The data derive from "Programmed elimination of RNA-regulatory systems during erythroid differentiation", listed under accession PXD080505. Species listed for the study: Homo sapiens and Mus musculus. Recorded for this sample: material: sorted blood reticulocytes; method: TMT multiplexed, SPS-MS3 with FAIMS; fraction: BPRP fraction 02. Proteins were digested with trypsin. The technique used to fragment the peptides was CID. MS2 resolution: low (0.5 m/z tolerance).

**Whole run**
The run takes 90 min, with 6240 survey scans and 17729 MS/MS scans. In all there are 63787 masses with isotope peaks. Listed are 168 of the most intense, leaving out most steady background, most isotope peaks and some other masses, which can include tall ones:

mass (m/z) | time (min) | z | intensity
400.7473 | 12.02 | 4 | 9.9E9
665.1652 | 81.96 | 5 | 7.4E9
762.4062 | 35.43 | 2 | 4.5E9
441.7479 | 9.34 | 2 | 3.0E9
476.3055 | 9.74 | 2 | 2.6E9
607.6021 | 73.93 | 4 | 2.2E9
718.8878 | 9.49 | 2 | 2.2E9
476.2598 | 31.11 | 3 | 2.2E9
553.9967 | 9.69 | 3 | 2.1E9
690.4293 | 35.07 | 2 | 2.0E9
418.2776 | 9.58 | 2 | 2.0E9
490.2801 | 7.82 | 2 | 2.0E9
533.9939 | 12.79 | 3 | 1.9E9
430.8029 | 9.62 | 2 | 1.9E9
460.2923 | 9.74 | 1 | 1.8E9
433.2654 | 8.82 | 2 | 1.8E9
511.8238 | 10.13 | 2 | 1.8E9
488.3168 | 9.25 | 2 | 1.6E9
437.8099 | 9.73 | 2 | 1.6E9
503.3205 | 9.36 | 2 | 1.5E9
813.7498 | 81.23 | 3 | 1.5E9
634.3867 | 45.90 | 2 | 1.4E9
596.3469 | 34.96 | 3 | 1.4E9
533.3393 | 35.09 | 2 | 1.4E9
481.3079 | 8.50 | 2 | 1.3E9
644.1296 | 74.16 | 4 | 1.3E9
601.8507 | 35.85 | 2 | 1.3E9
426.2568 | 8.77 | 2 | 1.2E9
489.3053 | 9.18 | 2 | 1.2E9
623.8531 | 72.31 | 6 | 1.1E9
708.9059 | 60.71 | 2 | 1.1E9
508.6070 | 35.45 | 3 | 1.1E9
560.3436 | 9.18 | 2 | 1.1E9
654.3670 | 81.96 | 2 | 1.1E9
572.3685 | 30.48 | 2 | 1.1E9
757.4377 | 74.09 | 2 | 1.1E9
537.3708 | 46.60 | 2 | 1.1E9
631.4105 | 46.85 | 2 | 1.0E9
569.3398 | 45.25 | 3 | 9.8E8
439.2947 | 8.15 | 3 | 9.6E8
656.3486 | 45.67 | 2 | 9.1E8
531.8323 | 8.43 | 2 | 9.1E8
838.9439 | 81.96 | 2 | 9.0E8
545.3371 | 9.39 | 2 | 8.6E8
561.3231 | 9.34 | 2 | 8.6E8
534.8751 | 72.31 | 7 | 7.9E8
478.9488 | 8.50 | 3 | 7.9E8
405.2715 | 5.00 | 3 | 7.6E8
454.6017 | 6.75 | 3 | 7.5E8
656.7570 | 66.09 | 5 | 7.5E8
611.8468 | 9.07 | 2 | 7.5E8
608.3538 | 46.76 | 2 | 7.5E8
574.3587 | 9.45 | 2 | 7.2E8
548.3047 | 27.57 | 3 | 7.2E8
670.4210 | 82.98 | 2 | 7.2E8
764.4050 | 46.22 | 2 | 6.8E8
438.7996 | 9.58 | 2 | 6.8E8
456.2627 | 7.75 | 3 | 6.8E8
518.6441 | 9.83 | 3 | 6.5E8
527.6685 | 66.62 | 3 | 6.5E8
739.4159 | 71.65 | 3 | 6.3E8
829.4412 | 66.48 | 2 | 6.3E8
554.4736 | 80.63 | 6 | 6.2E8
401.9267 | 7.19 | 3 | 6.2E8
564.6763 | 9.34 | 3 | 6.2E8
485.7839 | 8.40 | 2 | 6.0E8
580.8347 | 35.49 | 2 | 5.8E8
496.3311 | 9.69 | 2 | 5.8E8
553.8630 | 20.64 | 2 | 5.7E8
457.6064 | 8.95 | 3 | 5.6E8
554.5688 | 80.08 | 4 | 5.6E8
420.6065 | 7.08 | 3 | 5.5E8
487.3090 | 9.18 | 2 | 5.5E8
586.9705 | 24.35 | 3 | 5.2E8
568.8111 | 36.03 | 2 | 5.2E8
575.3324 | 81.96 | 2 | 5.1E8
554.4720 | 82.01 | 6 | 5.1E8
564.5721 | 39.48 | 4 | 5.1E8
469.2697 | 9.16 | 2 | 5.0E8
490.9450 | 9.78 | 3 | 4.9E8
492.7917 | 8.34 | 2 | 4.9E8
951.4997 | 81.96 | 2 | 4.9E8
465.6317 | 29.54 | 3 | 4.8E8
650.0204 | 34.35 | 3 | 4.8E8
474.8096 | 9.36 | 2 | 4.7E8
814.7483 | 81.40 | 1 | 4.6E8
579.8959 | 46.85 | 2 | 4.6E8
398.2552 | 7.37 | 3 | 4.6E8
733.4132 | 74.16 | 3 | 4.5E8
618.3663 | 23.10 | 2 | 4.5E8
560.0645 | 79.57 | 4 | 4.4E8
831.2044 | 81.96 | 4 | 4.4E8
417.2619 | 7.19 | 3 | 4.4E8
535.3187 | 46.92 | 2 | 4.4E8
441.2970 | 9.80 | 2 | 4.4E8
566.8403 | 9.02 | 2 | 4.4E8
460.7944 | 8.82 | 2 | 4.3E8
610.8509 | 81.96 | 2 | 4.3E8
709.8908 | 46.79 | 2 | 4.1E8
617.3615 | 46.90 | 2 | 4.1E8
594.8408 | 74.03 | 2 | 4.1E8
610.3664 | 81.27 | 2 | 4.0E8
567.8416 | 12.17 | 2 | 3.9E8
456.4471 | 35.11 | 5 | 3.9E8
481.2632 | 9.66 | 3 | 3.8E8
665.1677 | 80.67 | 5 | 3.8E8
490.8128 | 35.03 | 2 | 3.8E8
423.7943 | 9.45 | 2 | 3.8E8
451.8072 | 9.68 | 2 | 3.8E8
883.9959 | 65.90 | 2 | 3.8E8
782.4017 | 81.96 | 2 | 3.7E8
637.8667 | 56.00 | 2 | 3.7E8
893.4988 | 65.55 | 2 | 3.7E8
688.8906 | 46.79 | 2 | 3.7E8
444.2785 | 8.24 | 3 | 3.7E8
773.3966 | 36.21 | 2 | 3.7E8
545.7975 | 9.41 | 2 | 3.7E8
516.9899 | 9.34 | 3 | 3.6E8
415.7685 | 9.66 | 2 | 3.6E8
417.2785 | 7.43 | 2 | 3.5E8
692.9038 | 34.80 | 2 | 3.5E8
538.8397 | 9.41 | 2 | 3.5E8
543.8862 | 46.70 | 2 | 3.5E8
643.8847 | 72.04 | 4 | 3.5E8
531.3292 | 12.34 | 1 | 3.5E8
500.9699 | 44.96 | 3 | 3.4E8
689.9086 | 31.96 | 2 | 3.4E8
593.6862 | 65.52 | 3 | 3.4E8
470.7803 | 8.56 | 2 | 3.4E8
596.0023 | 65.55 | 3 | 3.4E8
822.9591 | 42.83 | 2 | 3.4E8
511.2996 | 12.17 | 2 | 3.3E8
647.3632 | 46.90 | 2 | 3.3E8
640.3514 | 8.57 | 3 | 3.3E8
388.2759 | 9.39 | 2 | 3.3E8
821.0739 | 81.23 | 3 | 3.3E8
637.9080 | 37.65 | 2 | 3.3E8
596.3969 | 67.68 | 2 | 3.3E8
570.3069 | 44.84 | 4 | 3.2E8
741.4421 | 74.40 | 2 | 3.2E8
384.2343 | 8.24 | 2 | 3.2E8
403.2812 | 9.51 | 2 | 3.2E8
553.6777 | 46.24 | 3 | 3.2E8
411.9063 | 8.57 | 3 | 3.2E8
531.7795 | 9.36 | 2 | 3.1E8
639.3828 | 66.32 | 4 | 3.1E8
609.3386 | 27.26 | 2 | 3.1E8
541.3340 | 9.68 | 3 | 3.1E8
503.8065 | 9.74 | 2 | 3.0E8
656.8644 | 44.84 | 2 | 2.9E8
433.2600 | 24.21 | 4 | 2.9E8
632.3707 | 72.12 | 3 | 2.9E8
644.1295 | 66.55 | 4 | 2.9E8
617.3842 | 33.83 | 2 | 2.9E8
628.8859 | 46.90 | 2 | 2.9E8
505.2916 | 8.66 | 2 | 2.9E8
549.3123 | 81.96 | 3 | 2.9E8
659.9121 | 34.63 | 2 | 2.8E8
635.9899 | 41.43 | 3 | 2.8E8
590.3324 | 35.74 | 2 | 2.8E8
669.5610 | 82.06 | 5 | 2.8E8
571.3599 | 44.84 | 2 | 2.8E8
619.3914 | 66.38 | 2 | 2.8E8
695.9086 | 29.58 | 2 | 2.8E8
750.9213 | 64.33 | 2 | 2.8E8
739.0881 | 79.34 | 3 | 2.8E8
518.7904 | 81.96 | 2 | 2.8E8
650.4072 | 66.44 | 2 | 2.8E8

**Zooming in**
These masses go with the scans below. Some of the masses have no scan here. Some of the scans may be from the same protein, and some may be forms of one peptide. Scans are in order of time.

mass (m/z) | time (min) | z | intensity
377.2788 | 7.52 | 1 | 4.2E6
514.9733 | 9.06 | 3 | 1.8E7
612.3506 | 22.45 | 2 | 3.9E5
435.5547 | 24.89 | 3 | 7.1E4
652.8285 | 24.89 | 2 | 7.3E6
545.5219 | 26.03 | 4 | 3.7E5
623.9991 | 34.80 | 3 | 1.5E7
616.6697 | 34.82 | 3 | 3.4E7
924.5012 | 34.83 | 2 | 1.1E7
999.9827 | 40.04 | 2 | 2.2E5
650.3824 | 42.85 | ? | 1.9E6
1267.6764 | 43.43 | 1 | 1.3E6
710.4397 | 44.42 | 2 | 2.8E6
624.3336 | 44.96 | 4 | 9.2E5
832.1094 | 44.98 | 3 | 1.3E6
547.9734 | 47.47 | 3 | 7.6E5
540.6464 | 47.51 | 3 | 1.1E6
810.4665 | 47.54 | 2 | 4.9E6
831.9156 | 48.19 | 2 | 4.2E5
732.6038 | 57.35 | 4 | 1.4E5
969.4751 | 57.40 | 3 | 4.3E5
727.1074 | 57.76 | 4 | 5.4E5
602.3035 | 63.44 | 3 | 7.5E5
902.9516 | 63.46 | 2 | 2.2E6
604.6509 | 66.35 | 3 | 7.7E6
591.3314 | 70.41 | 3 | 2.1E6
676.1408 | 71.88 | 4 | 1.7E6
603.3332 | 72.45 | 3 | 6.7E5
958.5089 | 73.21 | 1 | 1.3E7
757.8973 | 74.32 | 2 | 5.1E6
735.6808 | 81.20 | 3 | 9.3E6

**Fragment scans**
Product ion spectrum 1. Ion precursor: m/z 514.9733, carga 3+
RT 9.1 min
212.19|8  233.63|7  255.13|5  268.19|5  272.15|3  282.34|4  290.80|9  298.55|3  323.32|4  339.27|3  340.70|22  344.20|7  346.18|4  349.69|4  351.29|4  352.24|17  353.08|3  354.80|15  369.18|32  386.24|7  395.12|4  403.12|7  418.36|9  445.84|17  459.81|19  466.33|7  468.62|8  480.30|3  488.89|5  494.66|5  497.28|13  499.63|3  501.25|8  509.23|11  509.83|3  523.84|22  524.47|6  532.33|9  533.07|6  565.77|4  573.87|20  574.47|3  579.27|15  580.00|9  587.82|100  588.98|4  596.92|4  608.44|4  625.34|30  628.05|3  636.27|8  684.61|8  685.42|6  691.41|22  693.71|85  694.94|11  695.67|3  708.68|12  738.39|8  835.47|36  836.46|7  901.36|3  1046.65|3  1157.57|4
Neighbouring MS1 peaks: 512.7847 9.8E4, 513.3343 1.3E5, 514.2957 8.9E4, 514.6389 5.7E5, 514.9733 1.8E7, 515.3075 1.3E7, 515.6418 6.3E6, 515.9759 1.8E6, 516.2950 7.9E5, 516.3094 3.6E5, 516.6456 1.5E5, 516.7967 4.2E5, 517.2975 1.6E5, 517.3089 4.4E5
Explained peaks: y2 +PR (272.15); y3 +P (369.18); y4 +Q (497.28); y5 +Q (625.34); y6 +I (738.39); y7 +P (835.47); y7 2+ (418.36); b1 +[TMT6plex]-R (386.24); b3 2+ +PP (290.80); b4 2+ +Q (354.80); b6 2+ +PI (459.81); b7 +Q (1046.65); b7 2+ (523.84); b8 2+ +Q (587.82); b9 2+ +P (636.27); y2-NH3 (255.13); y3-H2O (351.29); y3-NH3 (352.24); y4-NH3 (480.30); b2-NH3 (466.33); b4-NH3 (691.41); parent-H2O 3+ (509.23); y3-NH3 isotope (353.08); y7 isotope (836.46)
Best hit: [TMT6plex]-RPPQPIQQPPR - 0.99

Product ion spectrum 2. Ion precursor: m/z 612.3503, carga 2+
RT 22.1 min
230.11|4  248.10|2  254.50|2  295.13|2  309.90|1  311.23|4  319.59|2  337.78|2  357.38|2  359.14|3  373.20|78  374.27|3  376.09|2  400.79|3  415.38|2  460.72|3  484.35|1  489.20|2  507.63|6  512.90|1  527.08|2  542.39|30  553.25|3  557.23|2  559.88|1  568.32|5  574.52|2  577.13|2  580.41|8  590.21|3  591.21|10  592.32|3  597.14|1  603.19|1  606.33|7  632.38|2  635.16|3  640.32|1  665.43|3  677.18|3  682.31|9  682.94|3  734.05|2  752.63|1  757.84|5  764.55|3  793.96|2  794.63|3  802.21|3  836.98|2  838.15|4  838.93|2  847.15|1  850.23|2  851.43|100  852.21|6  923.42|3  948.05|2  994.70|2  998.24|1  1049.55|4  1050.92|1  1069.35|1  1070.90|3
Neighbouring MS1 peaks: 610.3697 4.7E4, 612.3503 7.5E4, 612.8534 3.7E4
Explained peaks: y3 +PTR (373.20); y6 +PPD (682.31); y8 +LQ (923.42); b3 +[TMT6plex]-ALQ (542.39); b6 +PPD (851.43); b8 +PT (1049.55); y5-NH3 (568.32); y3 isotope (374.27)
Best hit: [TMT6plex]-ALQPPDPTR - 0.85; anything else - 0.15

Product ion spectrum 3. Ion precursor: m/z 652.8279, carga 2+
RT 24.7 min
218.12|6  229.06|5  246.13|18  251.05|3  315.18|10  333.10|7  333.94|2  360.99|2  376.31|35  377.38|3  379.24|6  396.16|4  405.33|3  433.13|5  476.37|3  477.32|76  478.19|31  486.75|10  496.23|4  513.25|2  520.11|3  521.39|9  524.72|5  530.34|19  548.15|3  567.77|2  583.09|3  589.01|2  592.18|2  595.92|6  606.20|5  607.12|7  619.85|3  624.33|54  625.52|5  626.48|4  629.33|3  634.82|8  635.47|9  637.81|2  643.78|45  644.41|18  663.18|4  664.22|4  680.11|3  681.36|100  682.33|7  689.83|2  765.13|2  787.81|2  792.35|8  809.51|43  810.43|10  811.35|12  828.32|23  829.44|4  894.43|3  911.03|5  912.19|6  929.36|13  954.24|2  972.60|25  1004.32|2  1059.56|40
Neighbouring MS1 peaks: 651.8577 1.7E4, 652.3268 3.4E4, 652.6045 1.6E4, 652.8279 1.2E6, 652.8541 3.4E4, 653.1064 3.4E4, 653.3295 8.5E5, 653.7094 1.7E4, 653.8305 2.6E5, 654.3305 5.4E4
Explained peaks: y1 +K[TMT6plex] (376.31); y2 +T (477.32); y4 +GF (681.36); y5 +Q (809.51); y5 2+ (405.33); y6 +Y (972.60); y6 2+ (486.75); y7 +S (1059.56); y7 2+ (530.34); y8 2+ +M (595.92); b2 +NM (246.13); b3 +S (333.10); b4 +Y (496.23); b7 +QGF (828.32); b8 +T (929.36); y5-NH3 (792.35); y7-H2O 2+ (521.39); b2-NH3 (229.06); b3-H2O (315.18); b5-H2O (606.20); b5-NH3 (607.12); b6-H2O (663.18); b7-NH3 (811.35); a2 (218.12); y3 or b5 (624.33); parent-H2O 2+ (643.78); y1 isotope (377.38); y2 isotope (478.19); y4 isotope (682.33); y5 isotope (810.43); b7 isotope (829.44)
Best hit: NMSYQGFTK[TMT6plex] - 0.99

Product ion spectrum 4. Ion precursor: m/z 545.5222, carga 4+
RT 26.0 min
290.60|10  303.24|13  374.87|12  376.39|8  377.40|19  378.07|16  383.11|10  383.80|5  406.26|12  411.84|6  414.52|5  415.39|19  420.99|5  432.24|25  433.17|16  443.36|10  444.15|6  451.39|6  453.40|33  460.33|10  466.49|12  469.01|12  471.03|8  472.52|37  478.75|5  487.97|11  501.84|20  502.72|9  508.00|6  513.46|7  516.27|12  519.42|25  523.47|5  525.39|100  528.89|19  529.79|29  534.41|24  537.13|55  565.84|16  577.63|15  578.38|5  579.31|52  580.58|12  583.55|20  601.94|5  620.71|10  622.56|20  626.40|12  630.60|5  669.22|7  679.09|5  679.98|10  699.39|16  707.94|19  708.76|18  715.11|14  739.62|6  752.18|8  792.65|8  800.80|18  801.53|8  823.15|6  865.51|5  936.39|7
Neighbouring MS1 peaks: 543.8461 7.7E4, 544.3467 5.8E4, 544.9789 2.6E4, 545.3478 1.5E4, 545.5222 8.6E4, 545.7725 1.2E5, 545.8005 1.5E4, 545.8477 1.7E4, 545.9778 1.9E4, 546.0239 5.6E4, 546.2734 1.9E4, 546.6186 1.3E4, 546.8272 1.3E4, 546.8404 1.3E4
Explained peaks: y2 +QR (303.24); y3 +E (432.24); y4 +M[Oxidation] (579.31); y6 2+ +GW (411.84); y7 +N (936.39); y7 2+ (469.01); y8 2+ +L (525.39); b2 +[TMT6plex]-NV (443.36); b6 (865.51); b7 2+ +H (501.84); b8 2+ +A (537.13); b9 2+ +G (565.84); b10 2+ +L (622.56); b11 3+ +N (453.40); b12 2+ +G (707.94); b12 3+ (472.52); b14 3+ +WM[Oxidation] (583.55); y14 2+ or b13 2+ (800.80)
Best hit: [TMT6plex]-NVHGDIHAGLNGWM[Oxidation]EQR - 0.99

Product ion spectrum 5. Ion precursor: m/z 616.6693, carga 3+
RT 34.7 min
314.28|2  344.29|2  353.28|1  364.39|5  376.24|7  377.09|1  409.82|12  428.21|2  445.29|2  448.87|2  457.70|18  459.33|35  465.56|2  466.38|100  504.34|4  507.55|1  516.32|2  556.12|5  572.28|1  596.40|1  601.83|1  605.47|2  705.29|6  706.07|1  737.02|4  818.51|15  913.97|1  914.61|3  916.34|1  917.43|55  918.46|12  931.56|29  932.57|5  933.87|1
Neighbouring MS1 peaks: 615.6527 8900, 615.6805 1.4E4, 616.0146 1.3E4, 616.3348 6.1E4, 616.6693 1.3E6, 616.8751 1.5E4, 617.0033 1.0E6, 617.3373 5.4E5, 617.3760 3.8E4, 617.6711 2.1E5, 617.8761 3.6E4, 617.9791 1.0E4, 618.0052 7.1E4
Explained peaks: y1 +K[TMT6plex] (376.24); y2 +Q (504.34); y6 (931.56); y6 2+ (466.38); b5 (818.51); b5 2+ (409.82); b6 +V (917.43); b6 2+ (459.33); y6-NH3 2+ or y6-H2O 2+ (457.70); y1 isotope (377.09); b6 isotope (918.46); y6 isotope (932.57)
Best hit: [TMT6plex]-EVSC[Carbamidomethyl]LVPESNQK[TMT6plex] - 0.99

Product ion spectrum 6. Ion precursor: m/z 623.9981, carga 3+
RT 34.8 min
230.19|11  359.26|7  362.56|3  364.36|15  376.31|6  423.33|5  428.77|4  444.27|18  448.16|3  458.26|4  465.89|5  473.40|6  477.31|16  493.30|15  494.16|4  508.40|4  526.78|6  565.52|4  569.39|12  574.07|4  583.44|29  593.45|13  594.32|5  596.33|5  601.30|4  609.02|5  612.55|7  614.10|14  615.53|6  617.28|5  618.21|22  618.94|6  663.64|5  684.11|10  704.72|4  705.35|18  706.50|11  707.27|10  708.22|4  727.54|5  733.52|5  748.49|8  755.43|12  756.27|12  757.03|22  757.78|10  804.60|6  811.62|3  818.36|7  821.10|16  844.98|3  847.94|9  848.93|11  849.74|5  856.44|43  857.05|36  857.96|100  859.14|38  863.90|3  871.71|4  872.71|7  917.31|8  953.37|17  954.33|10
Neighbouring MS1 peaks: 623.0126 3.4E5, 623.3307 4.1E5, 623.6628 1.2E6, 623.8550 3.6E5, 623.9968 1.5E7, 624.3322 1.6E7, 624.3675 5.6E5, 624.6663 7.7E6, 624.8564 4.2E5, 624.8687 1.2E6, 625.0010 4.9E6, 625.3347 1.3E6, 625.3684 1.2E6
Explained peaks: nothing assigned
Best hit: not identified

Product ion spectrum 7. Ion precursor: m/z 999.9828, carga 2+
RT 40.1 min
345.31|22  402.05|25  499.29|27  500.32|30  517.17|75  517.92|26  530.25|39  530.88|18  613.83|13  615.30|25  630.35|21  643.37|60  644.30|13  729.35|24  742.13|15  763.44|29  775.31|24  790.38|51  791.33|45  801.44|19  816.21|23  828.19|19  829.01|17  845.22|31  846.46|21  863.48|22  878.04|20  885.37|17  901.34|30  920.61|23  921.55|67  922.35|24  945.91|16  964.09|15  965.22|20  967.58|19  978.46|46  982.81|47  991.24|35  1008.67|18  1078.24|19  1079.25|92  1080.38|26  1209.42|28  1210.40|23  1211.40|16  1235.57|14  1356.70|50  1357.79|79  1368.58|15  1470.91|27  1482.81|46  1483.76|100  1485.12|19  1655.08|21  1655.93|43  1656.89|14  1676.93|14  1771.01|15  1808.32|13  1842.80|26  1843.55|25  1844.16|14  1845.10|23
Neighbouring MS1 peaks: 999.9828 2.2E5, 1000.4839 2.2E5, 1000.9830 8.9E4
Explained peaks: y4 (517.17); y7 +C[Carbamidomethyl]QD (920.61); y9 +SA (1078.24); y10 +M (1209.42); y11 +F (1356.70); y14 2+ +GQI (828.19); b1 +[TMT6plex]-D (345.31); b2 +G (402.05); b3 +Q (530.25); b4 +I (643.37); b5 +F (790.38); b6 +M (921.55); b7 +S (1008.67); b11 (1482.81); y4-H2O (499.29); y9-H2O 2+ (530.88); a4 or y5-NH3 (615.30); b4 isotope (644.30); b6 isotope (922.35); y10 isotope (1210.40)
Best hit: [TMT6plex]-DGQIFMSAC[Carbamidomethyl]QDQTIR - 0.99

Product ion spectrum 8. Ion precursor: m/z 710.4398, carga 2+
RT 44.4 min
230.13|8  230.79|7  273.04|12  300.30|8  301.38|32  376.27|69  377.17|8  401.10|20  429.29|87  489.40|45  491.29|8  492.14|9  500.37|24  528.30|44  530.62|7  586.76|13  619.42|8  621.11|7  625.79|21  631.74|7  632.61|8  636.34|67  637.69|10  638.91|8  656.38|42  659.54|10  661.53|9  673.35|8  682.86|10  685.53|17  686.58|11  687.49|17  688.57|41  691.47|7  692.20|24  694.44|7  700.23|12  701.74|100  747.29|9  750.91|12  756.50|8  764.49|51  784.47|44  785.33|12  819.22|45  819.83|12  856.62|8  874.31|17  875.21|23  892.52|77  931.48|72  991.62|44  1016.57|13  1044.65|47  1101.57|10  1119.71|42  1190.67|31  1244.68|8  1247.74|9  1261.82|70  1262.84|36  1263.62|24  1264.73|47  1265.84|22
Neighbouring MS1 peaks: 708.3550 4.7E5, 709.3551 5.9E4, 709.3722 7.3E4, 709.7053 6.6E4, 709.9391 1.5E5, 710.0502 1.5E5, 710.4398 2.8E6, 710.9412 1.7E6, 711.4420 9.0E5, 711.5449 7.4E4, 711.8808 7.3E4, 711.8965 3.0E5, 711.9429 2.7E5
Explained peaks: y1 +K[TMT6plex] (376.27); y2 +L (489.40); y3 +F (636.34); y4 +Q (764.49); y5 +Q (892.52); y6 +V (991.62); y7 +Q (1119.71); b1 +[TMT6plex]-A (301.38); b2 +Q (429.29); b3 +V (528.30); b4 +Q (656.38); b5 +Q (784.47); b6 +F (931.48); b7 +L (1044.65); y3-NH3 (619.42); a3 (500.37); a5 (756.50); a7 (1016.57); parent-H2O 2+ (701.74); y1 isotope (377.17); b5 isotope (785.33)
Best hit: [TMT6plex]-AQVQQFLK[TMT6plex] - 0.99

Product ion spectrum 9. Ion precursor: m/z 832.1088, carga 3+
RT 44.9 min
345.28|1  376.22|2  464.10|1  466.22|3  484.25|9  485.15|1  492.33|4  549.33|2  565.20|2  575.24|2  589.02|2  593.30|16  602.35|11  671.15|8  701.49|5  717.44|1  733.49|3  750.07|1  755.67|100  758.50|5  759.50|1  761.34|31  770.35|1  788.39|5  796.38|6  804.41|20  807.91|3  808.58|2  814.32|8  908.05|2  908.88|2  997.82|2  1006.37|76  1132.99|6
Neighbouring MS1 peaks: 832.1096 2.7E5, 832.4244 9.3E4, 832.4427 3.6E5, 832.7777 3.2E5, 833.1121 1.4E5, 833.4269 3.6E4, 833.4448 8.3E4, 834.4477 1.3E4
Explained peaks: y1 +K[TMT6plex] (376.22); y11 2+ (701.49); y12 2+ +N (758.50); y13 2+ +V (807.91); y15 2+ +SL (908.05); y17 2+ +PV (1006.37); y17 3+ (671.15); y20 2+ +PGV (1132.99); y20 3+ (755.67); b5 (484.25); b5-H2O (466.22); b5 isotope (485.15)
Best hit: TEPGVPVSLVNPQPSSGHFSTK[TMT6plex] - 0.90

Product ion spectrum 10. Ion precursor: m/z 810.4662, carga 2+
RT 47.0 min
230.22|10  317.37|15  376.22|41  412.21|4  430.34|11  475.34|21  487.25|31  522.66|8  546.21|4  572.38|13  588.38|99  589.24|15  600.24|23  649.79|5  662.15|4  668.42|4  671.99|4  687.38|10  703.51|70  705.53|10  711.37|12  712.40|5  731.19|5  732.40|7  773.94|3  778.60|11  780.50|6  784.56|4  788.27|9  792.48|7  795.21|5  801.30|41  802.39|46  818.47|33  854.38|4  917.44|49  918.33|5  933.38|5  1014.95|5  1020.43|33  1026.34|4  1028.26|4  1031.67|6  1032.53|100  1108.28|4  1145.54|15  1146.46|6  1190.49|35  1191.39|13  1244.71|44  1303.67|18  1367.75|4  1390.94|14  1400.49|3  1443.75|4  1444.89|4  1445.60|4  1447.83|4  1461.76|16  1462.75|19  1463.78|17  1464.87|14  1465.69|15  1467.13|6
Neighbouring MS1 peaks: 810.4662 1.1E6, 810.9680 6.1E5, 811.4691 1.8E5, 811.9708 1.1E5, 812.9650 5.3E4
Explained peaks: y1 +K[TMT6plex] (376.22); y2 +V (475.34); y3 +I (588.38); y4 +D (703.51); y5 +D (818.47); y6 +D (933.38); y7 +S (1020.43); y9 +GL (1190.49); y10 +L (1303.67); b2 +[TMT6plex]-SL (430.34); b3 +G (487.25); b4 +L (600.24); b5 +S (687.38); b6 +D (802.39); b7 +D (917.44); b8 +D (1032.53); b9 +I (1145.54); b10 +V (1244.71); b2-H2O (412.21); a4 (572.38); parent-H2O 2+ (801.30); y3 isotope (589.24); b7 isotope (918.33); b9 isotope (1146.46); y9 isotope (1191.39)
Best hit: [TMT6plex]-SLGLSDDDIVK[TMT6plex] - 0.99

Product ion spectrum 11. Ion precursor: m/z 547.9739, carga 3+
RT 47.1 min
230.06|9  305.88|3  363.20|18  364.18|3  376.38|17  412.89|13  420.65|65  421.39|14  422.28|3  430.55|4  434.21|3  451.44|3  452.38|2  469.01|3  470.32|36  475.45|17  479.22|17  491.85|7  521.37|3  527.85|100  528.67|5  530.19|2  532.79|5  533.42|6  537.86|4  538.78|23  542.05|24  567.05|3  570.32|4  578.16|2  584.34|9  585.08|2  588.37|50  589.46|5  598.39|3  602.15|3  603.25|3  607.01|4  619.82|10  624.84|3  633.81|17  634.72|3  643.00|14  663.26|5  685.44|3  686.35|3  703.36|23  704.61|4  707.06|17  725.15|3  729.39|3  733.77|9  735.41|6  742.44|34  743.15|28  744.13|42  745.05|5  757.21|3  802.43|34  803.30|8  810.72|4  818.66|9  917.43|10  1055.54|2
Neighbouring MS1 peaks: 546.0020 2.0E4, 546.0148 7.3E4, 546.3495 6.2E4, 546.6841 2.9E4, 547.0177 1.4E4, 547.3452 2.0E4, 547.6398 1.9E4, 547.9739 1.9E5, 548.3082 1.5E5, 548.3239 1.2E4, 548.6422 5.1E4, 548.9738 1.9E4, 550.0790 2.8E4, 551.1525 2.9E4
Explained peaks: nothing assigned
Best hit: no peptide assigned

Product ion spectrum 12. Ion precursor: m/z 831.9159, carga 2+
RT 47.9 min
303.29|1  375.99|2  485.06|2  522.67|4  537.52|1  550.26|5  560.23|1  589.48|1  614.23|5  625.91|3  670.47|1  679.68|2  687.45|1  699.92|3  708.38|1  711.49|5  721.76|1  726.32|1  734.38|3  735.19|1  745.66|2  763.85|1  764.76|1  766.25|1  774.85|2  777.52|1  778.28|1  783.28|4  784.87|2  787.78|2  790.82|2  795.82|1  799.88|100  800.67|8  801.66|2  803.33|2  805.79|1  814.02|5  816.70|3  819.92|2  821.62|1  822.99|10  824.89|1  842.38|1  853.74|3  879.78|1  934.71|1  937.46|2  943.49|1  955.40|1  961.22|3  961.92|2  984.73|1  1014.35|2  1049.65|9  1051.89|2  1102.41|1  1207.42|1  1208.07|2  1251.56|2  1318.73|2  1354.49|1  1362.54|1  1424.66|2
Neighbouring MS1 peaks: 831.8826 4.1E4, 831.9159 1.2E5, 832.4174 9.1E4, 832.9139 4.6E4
Explained peaks: y4 (614.23); y10 (1318.73); b7 (1049.65); y5-H2O (711.49); parent-H2O 2+ (822.99)
Best hit: [TMT6plex]-DSYLILDEYM[Oxidation]R - 0.90

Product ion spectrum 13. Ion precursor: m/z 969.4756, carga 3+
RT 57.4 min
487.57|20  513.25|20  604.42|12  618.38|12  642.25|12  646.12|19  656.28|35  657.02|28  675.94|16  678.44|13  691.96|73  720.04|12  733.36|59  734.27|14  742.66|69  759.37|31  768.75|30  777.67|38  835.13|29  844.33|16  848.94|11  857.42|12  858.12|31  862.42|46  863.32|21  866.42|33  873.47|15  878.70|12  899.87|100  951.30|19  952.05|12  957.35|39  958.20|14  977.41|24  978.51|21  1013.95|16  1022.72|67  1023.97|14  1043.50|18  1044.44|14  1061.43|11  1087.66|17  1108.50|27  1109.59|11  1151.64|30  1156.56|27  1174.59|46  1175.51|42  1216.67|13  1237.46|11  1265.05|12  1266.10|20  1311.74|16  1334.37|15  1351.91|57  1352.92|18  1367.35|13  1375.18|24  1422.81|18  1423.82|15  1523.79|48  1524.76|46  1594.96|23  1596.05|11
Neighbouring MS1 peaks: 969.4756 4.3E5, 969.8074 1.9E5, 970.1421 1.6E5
Explained peaks: y3 +NNK[TMT6plex] (604.42); y4 +E (733.36); y5 +E (862.42); y6 +D (977.41); y7 +M (1108.50); y8 +E (1237.46); y11 +TAN (1523.79); y13 2+ +HA (866.42); y16 3+ +TSL (678.44); b5 (759.37); b6 +N (873.47); b8 +TS (1061.43); b9 +L (1174.59); b10 +H (1311.74); b10 2+ (656.28); b11 2+ +A (691.96); b12 2+ +T (742.66); b13 2+ +A (777.67); b14 2+ +N (835.13); b15 2+ +E (899.87); b17 2+ +MD (1022.72); b19 2+ +EE (1151.64); y13-H2O 2+ (857.42); b8-H2O (1043.50); b9-H2O (1156.56); b17-NH3 2+ or b17-H2O 2+ (1013.95); y4 isotope (734.27); y5 isotope (863.32); b8-H2O isotope (1044.44); y7 isotope (1109.59); b9 isotope (1175.51); y11 isotope (1524.76)
Best hit: [TMT6plex]-DIGMLNTSLHATANEMDEENNK[TMT6plex] at M+1 - 0.98

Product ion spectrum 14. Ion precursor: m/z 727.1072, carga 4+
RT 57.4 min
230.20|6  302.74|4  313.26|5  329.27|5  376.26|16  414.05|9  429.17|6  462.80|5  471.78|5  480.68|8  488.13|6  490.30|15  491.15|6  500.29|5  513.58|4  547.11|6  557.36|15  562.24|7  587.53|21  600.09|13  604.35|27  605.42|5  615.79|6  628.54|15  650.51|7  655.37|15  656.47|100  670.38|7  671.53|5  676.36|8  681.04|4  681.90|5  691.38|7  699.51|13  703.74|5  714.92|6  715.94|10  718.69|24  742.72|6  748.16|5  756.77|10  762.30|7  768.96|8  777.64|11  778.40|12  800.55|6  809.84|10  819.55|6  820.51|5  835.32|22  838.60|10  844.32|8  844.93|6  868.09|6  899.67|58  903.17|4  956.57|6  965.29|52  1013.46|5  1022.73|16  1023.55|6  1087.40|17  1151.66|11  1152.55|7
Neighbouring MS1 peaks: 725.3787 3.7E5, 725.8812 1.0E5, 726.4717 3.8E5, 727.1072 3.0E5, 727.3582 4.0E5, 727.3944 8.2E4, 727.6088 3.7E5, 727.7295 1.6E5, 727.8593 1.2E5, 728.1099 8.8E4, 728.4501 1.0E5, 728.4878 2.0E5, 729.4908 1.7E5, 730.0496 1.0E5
Explained peaks: y1 +K[TMT6plex] (376.26); y2 +N (490.30); y3 +N (604.35); y3 2+ (302.74); y9 2+ (676.36); y11 2+ +TA (762.30); b10 2+ (656.47); b13 2+ +ATA (778.40); b14 2+ +N (835.32); b15 2+ +E (899.67); b16 2+ +M (965.29); b17 2+ +D (1022.73); b18 2+ +E (1087.40); b19 2+ +E (1151.66); y2 isotope (491.15); y3 isotope (605.42)
Best hit: [TMT6plex]-DIGMLNTSLHATANEMDEENNK[TMT6plex] - 0.99

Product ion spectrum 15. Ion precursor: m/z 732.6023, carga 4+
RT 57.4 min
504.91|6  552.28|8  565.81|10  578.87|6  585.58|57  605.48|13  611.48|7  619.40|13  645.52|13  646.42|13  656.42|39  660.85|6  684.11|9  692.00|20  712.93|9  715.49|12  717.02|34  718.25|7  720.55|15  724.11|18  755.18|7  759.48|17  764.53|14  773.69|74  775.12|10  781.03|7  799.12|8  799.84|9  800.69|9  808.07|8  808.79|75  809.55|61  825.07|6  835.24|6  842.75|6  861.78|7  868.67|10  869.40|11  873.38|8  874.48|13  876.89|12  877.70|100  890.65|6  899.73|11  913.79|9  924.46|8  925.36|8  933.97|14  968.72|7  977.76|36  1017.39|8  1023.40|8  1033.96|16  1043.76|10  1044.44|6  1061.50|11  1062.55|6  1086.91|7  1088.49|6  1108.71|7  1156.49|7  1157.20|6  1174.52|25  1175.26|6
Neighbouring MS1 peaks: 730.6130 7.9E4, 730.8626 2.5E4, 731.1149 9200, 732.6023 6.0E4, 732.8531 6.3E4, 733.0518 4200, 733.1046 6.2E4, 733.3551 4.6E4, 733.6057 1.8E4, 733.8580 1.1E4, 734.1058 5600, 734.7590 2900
Explained peaks: nothing assigned
Best hit: no confident match

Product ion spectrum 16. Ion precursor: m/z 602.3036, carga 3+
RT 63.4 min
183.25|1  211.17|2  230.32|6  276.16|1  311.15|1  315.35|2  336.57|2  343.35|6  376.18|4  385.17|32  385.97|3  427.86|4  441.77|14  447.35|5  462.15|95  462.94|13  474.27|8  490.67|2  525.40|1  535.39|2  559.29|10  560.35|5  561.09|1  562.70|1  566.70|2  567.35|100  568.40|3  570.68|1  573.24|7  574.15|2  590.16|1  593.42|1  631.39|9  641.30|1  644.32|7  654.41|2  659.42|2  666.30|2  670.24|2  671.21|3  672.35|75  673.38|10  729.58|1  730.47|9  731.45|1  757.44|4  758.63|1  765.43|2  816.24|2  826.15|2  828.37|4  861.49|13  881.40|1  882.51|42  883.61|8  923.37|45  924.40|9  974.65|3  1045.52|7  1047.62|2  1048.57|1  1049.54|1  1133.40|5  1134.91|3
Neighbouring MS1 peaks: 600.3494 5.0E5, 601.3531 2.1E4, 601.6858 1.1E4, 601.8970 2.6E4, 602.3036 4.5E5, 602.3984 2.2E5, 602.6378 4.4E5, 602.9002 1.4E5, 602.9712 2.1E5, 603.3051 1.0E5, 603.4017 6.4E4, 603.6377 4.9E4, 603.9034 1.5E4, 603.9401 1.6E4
Explained peaks: y5 (666.30); y7 +PC[Carbamidomethyl] (923.37); y7 2+ (462.15); y9 +PL (1133.40); y9 2+ (567.35); y11 2+ +AI (659.42); b3 +[TMT6plex]-EEA (559.29); b4 +I (672.35); b5 2+ +P (385.17); b6 +L (882.51); b6 2+ (441.77); a4 (644.32); b4 isotope (673.38); b6 isotope (883.61); y7 isotope (924.40)
Best hit: [TMT6plex]-EEAIPLPC[Carbamidomethyl]MC[Carbamidomethyl]VTR - 0.99

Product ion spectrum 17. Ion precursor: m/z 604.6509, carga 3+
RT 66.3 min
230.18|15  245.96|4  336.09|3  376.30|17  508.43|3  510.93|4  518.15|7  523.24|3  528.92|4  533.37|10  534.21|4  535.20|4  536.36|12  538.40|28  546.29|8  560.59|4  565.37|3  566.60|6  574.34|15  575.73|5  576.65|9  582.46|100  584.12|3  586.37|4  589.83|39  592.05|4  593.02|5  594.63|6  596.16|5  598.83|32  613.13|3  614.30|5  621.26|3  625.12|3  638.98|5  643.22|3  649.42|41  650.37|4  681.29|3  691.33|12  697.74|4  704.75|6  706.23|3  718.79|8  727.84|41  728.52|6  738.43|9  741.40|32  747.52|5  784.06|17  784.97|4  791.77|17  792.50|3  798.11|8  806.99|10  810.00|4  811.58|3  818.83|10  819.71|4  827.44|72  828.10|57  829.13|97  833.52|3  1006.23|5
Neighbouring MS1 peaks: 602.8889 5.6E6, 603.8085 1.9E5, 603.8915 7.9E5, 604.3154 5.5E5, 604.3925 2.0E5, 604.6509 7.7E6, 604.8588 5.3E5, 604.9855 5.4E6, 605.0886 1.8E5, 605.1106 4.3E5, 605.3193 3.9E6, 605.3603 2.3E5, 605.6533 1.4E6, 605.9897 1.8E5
Explained peaks: y1 +K[TMT6plex] (376.30); y2 +C[Carbamidomethyl] (536.36); y3 +I (649.42); y10 2+ (741.40); b3 +[TMT6plex]-TSF (565.37); b8 2+ (582.46); b9 2+ +I (638.98); b10 2+ +C[Carbamidomethyl] (718.79); parent-H2O 3+ (598.83); y3 isotope (650.37)
Best hit: [TMT6plex]-TSFVNFTDIC[Carbamidomethyl]K[TMT6plex] + a sodium ion in place of a proton (+21.982 Da) (site open) - 0.40; anything else - 0.60

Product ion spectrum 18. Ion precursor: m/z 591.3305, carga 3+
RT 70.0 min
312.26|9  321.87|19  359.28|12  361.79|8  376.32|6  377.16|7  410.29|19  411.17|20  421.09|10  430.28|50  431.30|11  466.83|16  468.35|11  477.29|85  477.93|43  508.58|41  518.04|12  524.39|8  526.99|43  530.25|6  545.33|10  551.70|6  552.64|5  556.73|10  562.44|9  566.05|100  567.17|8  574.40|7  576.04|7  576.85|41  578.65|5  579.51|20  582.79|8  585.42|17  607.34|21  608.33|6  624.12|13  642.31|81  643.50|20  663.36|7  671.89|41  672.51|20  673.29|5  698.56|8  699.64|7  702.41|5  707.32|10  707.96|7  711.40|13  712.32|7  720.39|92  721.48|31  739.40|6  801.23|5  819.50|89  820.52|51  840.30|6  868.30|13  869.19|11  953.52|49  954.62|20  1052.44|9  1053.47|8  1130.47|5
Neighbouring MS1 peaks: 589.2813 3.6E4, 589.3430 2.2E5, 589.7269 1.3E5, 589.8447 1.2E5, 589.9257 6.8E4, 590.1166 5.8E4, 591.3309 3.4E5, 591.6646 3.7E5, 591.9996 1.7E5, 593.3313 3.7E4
Explained peaks: y3 +PSR (359.28); y4 +A (430.28); y5 +D (545.33); y6 +P (642.31); y6 2+ (321.87); y7 +D[Dehydrated] (739.40); y8 +T (840.30); y8 2+ (421.09); y9 +L (953.52); y9 2+ (477.29); y10 +V (1052.44); y10 2+ (526.99); b3 +[TMT6plex]-LYT (607.34); b4 +L (720.39); b5 +V (819.50); b5 2+ (410.29); b6 2+ +L (466.83); b8 2+ +TD[Dehydrated] (566.05); b10 2+ +PD (671.89); b11 2+ +A (707.32); y9-H2O 2+ (468.35); y11-H2O 2+ (574.40); b4-H2O (702.41); b7-H2O 2+ (508.58); b8-H2O 2+ (556.73); b11-H2O 2+ (698.56); parent-H2O 3+ (585.42); y4 isotope (431.30); b3 isotope (608.33); y6 isotope (643.50); b4 isotope (721.48); b5 isotope (820.52); y9 isotope (954.62); y10 isotope (1053.47)
Best hit: [TMT6plex]-LYTLVLTD[Dehydrated]PDAPSR - 0.45; [TMT6plex]-LYTLVLT[Dehydrated]DPDAPSR - 0.40
The doubt is over which residue is modified.

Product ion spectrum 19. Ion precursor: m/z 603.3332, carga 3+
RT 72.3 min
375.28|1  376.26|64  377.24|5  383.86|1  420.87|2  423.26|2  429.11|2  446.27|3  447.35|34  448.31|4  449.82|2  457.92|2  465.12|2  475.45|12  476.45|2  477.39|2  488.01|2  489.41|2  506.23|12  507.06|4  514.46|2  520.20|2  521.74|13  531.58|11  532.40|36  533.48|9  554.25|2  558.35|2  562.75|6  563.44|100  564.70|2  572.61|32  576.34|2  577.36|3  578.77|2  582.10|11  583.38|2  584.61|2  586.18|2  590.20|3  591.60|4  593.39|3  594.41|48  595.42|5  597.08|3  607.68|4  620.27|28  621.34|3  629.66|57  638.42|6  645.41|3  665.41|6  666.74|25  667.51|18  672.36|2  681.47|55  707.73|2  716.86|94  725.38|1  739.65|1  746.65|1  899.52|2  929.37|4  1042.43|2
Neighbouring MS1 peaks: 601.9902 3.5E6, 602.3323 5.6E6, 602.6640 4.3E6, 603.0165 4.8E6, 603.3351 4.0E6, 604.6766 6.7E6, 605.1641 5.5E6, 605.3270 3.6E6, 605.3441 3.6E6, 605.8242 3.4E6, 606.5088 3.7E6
Explained peaks: y1 +K[TMT6plex] (376.26); y2 +A (447.35); y3 +F (594.41); y4 +A (665.41); b3 +[TMT6plex]-C[Carbamidomethyl]VM (620.27); b6 +PPD (929.37); b6 2+ (465.12); b7 2+ +L (521.74); b8 2+ +T (572.61); b10 2+ +AF (681.47); b11 2+ +A (716.86); y3-NH3 (577.36); b8-H2O 2+ (563.44); b10-H2O 2+ (672.36); y1 isotope (377.24); y2 isotope (448.31); y3 isotope (595.42); b3 isotope (621.34)
Best hit: [TMT6plex]-C[Carbamidomethyl]VMPPDLTAFAK[TMT6plex] - 0.99

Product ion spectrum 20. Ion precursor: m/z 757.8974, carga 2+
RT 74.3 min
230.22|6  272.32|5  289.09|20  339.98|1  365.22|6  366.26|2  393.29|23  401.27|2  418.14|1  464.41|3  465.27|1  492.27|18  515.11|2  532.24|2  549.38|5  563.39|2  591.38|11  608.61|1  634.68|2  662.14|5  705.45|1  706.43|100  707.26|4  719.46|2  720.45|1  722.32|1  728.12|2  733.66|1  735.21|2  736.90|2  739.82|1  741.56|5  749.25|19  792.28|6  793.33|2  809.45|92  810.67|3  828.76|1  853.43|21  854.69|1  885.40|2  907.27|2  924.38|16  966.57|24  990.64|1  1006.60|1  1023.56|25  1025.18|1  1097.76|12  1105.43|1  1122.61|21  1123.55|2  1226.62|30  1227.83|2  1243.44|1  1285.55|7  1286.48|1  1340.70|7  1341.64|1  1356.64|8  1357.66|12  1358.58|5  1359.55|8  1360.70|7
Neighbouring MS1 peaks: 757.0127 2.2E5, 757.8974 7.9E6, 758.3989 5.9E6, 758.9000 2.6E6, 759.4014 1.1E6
Explained peaks: y2 +NR (289.09); y4 +ME (549.38); y6 +FL (809.45); y7 +D (924.38); y8 +V (1023.56); y9 +V (1122.61); b1 +[TMT6plex]-Y (393.29); b2 +V (492.27); b3 +V (591.38); b4 +D (706.43); b5 +F (853.43); b6 +L (966.57); b7 +M (1097.76); b8 +E (1226.62); b9 +N (1340.70); a1 (365.22); a2 (464.41); parent-H2O 2+ (749.25); b4 isotope (707.26); y9 isotope (1123.55); b9 isotope (1341.64)
Best hit: [TMT6plex]-YVVDFLMENR - 0.99

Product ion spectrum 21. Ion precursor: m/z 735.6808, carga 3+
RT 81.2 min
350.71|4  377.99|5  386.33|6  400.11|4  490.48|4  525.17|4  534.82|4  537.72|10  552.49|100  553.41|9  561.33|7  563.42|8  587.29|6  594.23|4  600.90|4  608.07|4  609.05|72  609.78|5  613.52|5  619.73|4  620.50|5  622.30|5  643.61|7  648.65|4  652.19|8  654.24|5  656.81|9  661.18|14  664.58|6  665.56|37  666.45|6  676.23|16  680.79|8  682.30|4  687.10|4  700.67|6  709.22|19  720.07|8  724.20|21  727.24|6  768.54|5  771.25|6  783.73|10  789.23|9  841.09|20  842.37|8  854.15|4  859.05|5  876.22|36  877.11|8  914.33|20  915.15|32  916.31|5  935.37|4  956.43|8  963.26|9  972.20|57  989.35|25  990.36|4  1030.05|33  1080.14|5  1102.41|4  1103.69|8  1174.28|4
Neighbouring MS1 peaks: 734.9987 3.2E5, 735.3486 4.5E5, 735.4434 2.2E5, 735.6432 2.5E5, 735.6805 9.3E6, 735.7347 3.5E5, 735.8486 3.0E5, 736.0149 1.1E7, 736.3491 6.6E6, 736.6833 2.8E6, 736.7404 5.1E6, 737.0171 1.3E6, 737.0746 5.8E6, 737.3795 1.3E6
Explained peaks: y3 +D[Cation:Na]DE (400.11); y5 +NF (661.18); y6 +Q (789.23); y7 +S (876.22); y8 +L (989.35); y9 +L (1102.41); b3 +[TMT6plex]-NEN (587.29); b6 +LAA (842.37); b7 +N (956.43); b8 2+ +F (552.49); b9 2+ +L (609.05); b10 2+ +L (665.56); b15 2+ (972.20); b4-H2O (682.30); b10-H2O 2+ or b10-NH3 2+ (656.81); y7 isotope (877.11); y8 isotope (990.36)
Best hit: [TMT6plex]-NENLAANFLLSQNFDDE and a sodium ion in place of a proton (+21.982 Da), position not fixed by the fragments - 0.90

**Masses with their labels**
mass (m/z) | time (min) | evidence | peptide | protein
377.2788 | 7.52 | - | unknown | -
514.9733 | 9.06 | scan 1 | [TMT6plex]-RPPQPIQQPPR | Adam10
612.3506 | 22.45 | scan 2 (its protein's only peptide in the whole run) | [TMT6plex]-ALQPPDPTR | Hscb (rests on one peptide)
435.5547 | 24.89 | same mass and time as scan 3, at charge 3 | NMSYQGFTK[TMT6plex] | Lars1
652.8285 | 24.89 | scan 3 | NMSYQGFTK[TMT6plex] | Lars1
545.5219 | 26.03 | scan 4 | [TMT6plex]-NVHGDIHAGLNGWM[Oxidation]EQR | Fbxo30
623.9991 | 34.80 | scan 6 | unknown | -
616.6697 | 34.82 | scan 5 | [TMT6plex]-EVSC[Carbamidomethyl]LVPESNQK[TMT6plex] | Rsad2
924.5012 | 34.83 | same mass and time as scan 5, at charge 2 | [TMT6plex]-EVSC[Carbamidomethyl]LVPESNQK[TMT6plex] | Rsad2
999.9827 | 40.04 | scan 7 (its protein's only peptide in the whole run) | [TMT6plex]-DGQIFMSAC[Carbamidomethyl]QDQTIR | Dcaf11 (rests on one peptide)
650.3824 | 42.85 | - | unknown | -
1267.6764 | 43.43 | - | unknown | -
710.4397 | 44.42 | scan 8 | [TMT6plex]-AQVQQFLK[TMT6plex] | Washc5
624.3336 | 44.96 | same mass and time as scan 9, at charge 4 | TEPGVPVSLVNPQPSSGHFSTK[TMT6plex] | Lars1
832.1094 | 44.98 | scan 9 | TEPGVPVSLVNPQPSSGHFSTK[TMT6plex] | Lars1
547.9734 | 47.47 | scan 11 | unknown | -
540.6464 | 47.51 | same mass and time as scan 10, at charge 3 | [TMT6plex]-SLGLSDDDIVK[TMT6plex] | Lars1
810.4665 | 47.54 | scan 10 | [TMT6plex]-SLGLSDDDIVK[TMT6plex] | Lars1
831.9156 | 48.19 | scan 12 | [TMT6plex]-DSYLILDEYM[Oxidation]R | Rsad2
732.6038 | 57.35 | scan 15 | unknown | -
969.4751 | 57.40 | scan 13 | [TMT6plex]-DIGMLNTSLHATANEMDEENNK[TMT6plex] at M+1 | Fbxo30
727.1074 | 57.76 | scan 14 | [TMT6plex]-DIGMLNTSLHATANEMDEENNK[TMT6plex] | Fbxo30
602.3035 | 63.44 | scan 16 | [TMT6plex]-EEAIPLPC[Carbamidomethyl]MC[Carbamidomethyl]VTR | Fbxo30
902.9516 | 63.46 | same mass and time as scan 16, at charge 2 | [TMT6plex]-EEAIPLPC[Carbamidomethyl]MC[Carbamidomethyl]VTR | Fbxo30
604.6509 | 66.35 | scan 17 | [TMT6plex]-TSFVNFTDIC[Carbamidomethyl]K[TMT6plex], carrying a sodium ion in place of a proton (+21.982 Da) at an undetermined site (only a guess) | Eif2s2, if the peptide is right
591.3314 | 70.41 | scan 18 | [TMT6plex]-LYTLVLTD[Dehydrated]PDAPSR (site uncertain) | Pebp1
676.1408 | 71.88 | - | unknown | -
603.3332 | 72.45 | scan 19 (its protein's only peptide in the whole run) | [TMT6plex]-C[Carbamidomethyl]VMPPDLTAFAK[TMT6plex] | Gclm (rests on one peptide)
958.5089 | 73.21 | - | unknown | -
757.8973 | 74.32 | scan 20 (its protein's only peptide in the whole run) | [TMT6plex]-YVVDFLMENR | Eif2b3 (rests on one peptide)
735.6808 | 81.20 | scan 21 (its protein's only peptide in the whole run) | [TMT6plex]-NENLAANFLLSQNFDDE with a sodium ion in place of a proton (+21.982 Da); the site is not settled | Rad23a (rests on one peptide)

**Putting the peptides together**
- Scans 3, 9 and 10: 3 peptides of Leucine--tRNA ligase, cytoplasmic (Lars1, Q8BMJ2). These scans cover residues 165-175, 335-343 and 1065-1086 of its 1178 residues.
- Scans 4, 13, 14 and 16: 3 peptides of F-box only protein 30 (Fbxo30, Q8BJL1). These scans cover residues 207-228, 539-555 and 717-729 of its 746 residues.
- Scans 5 and 12: 2 peptides of S-adenosylmethionine-dependent nucleotide dehydratase RSAD2 (Rsad2, Q8CBB9). These scans cover residues 286-297 and 300-310 of its 362 residues.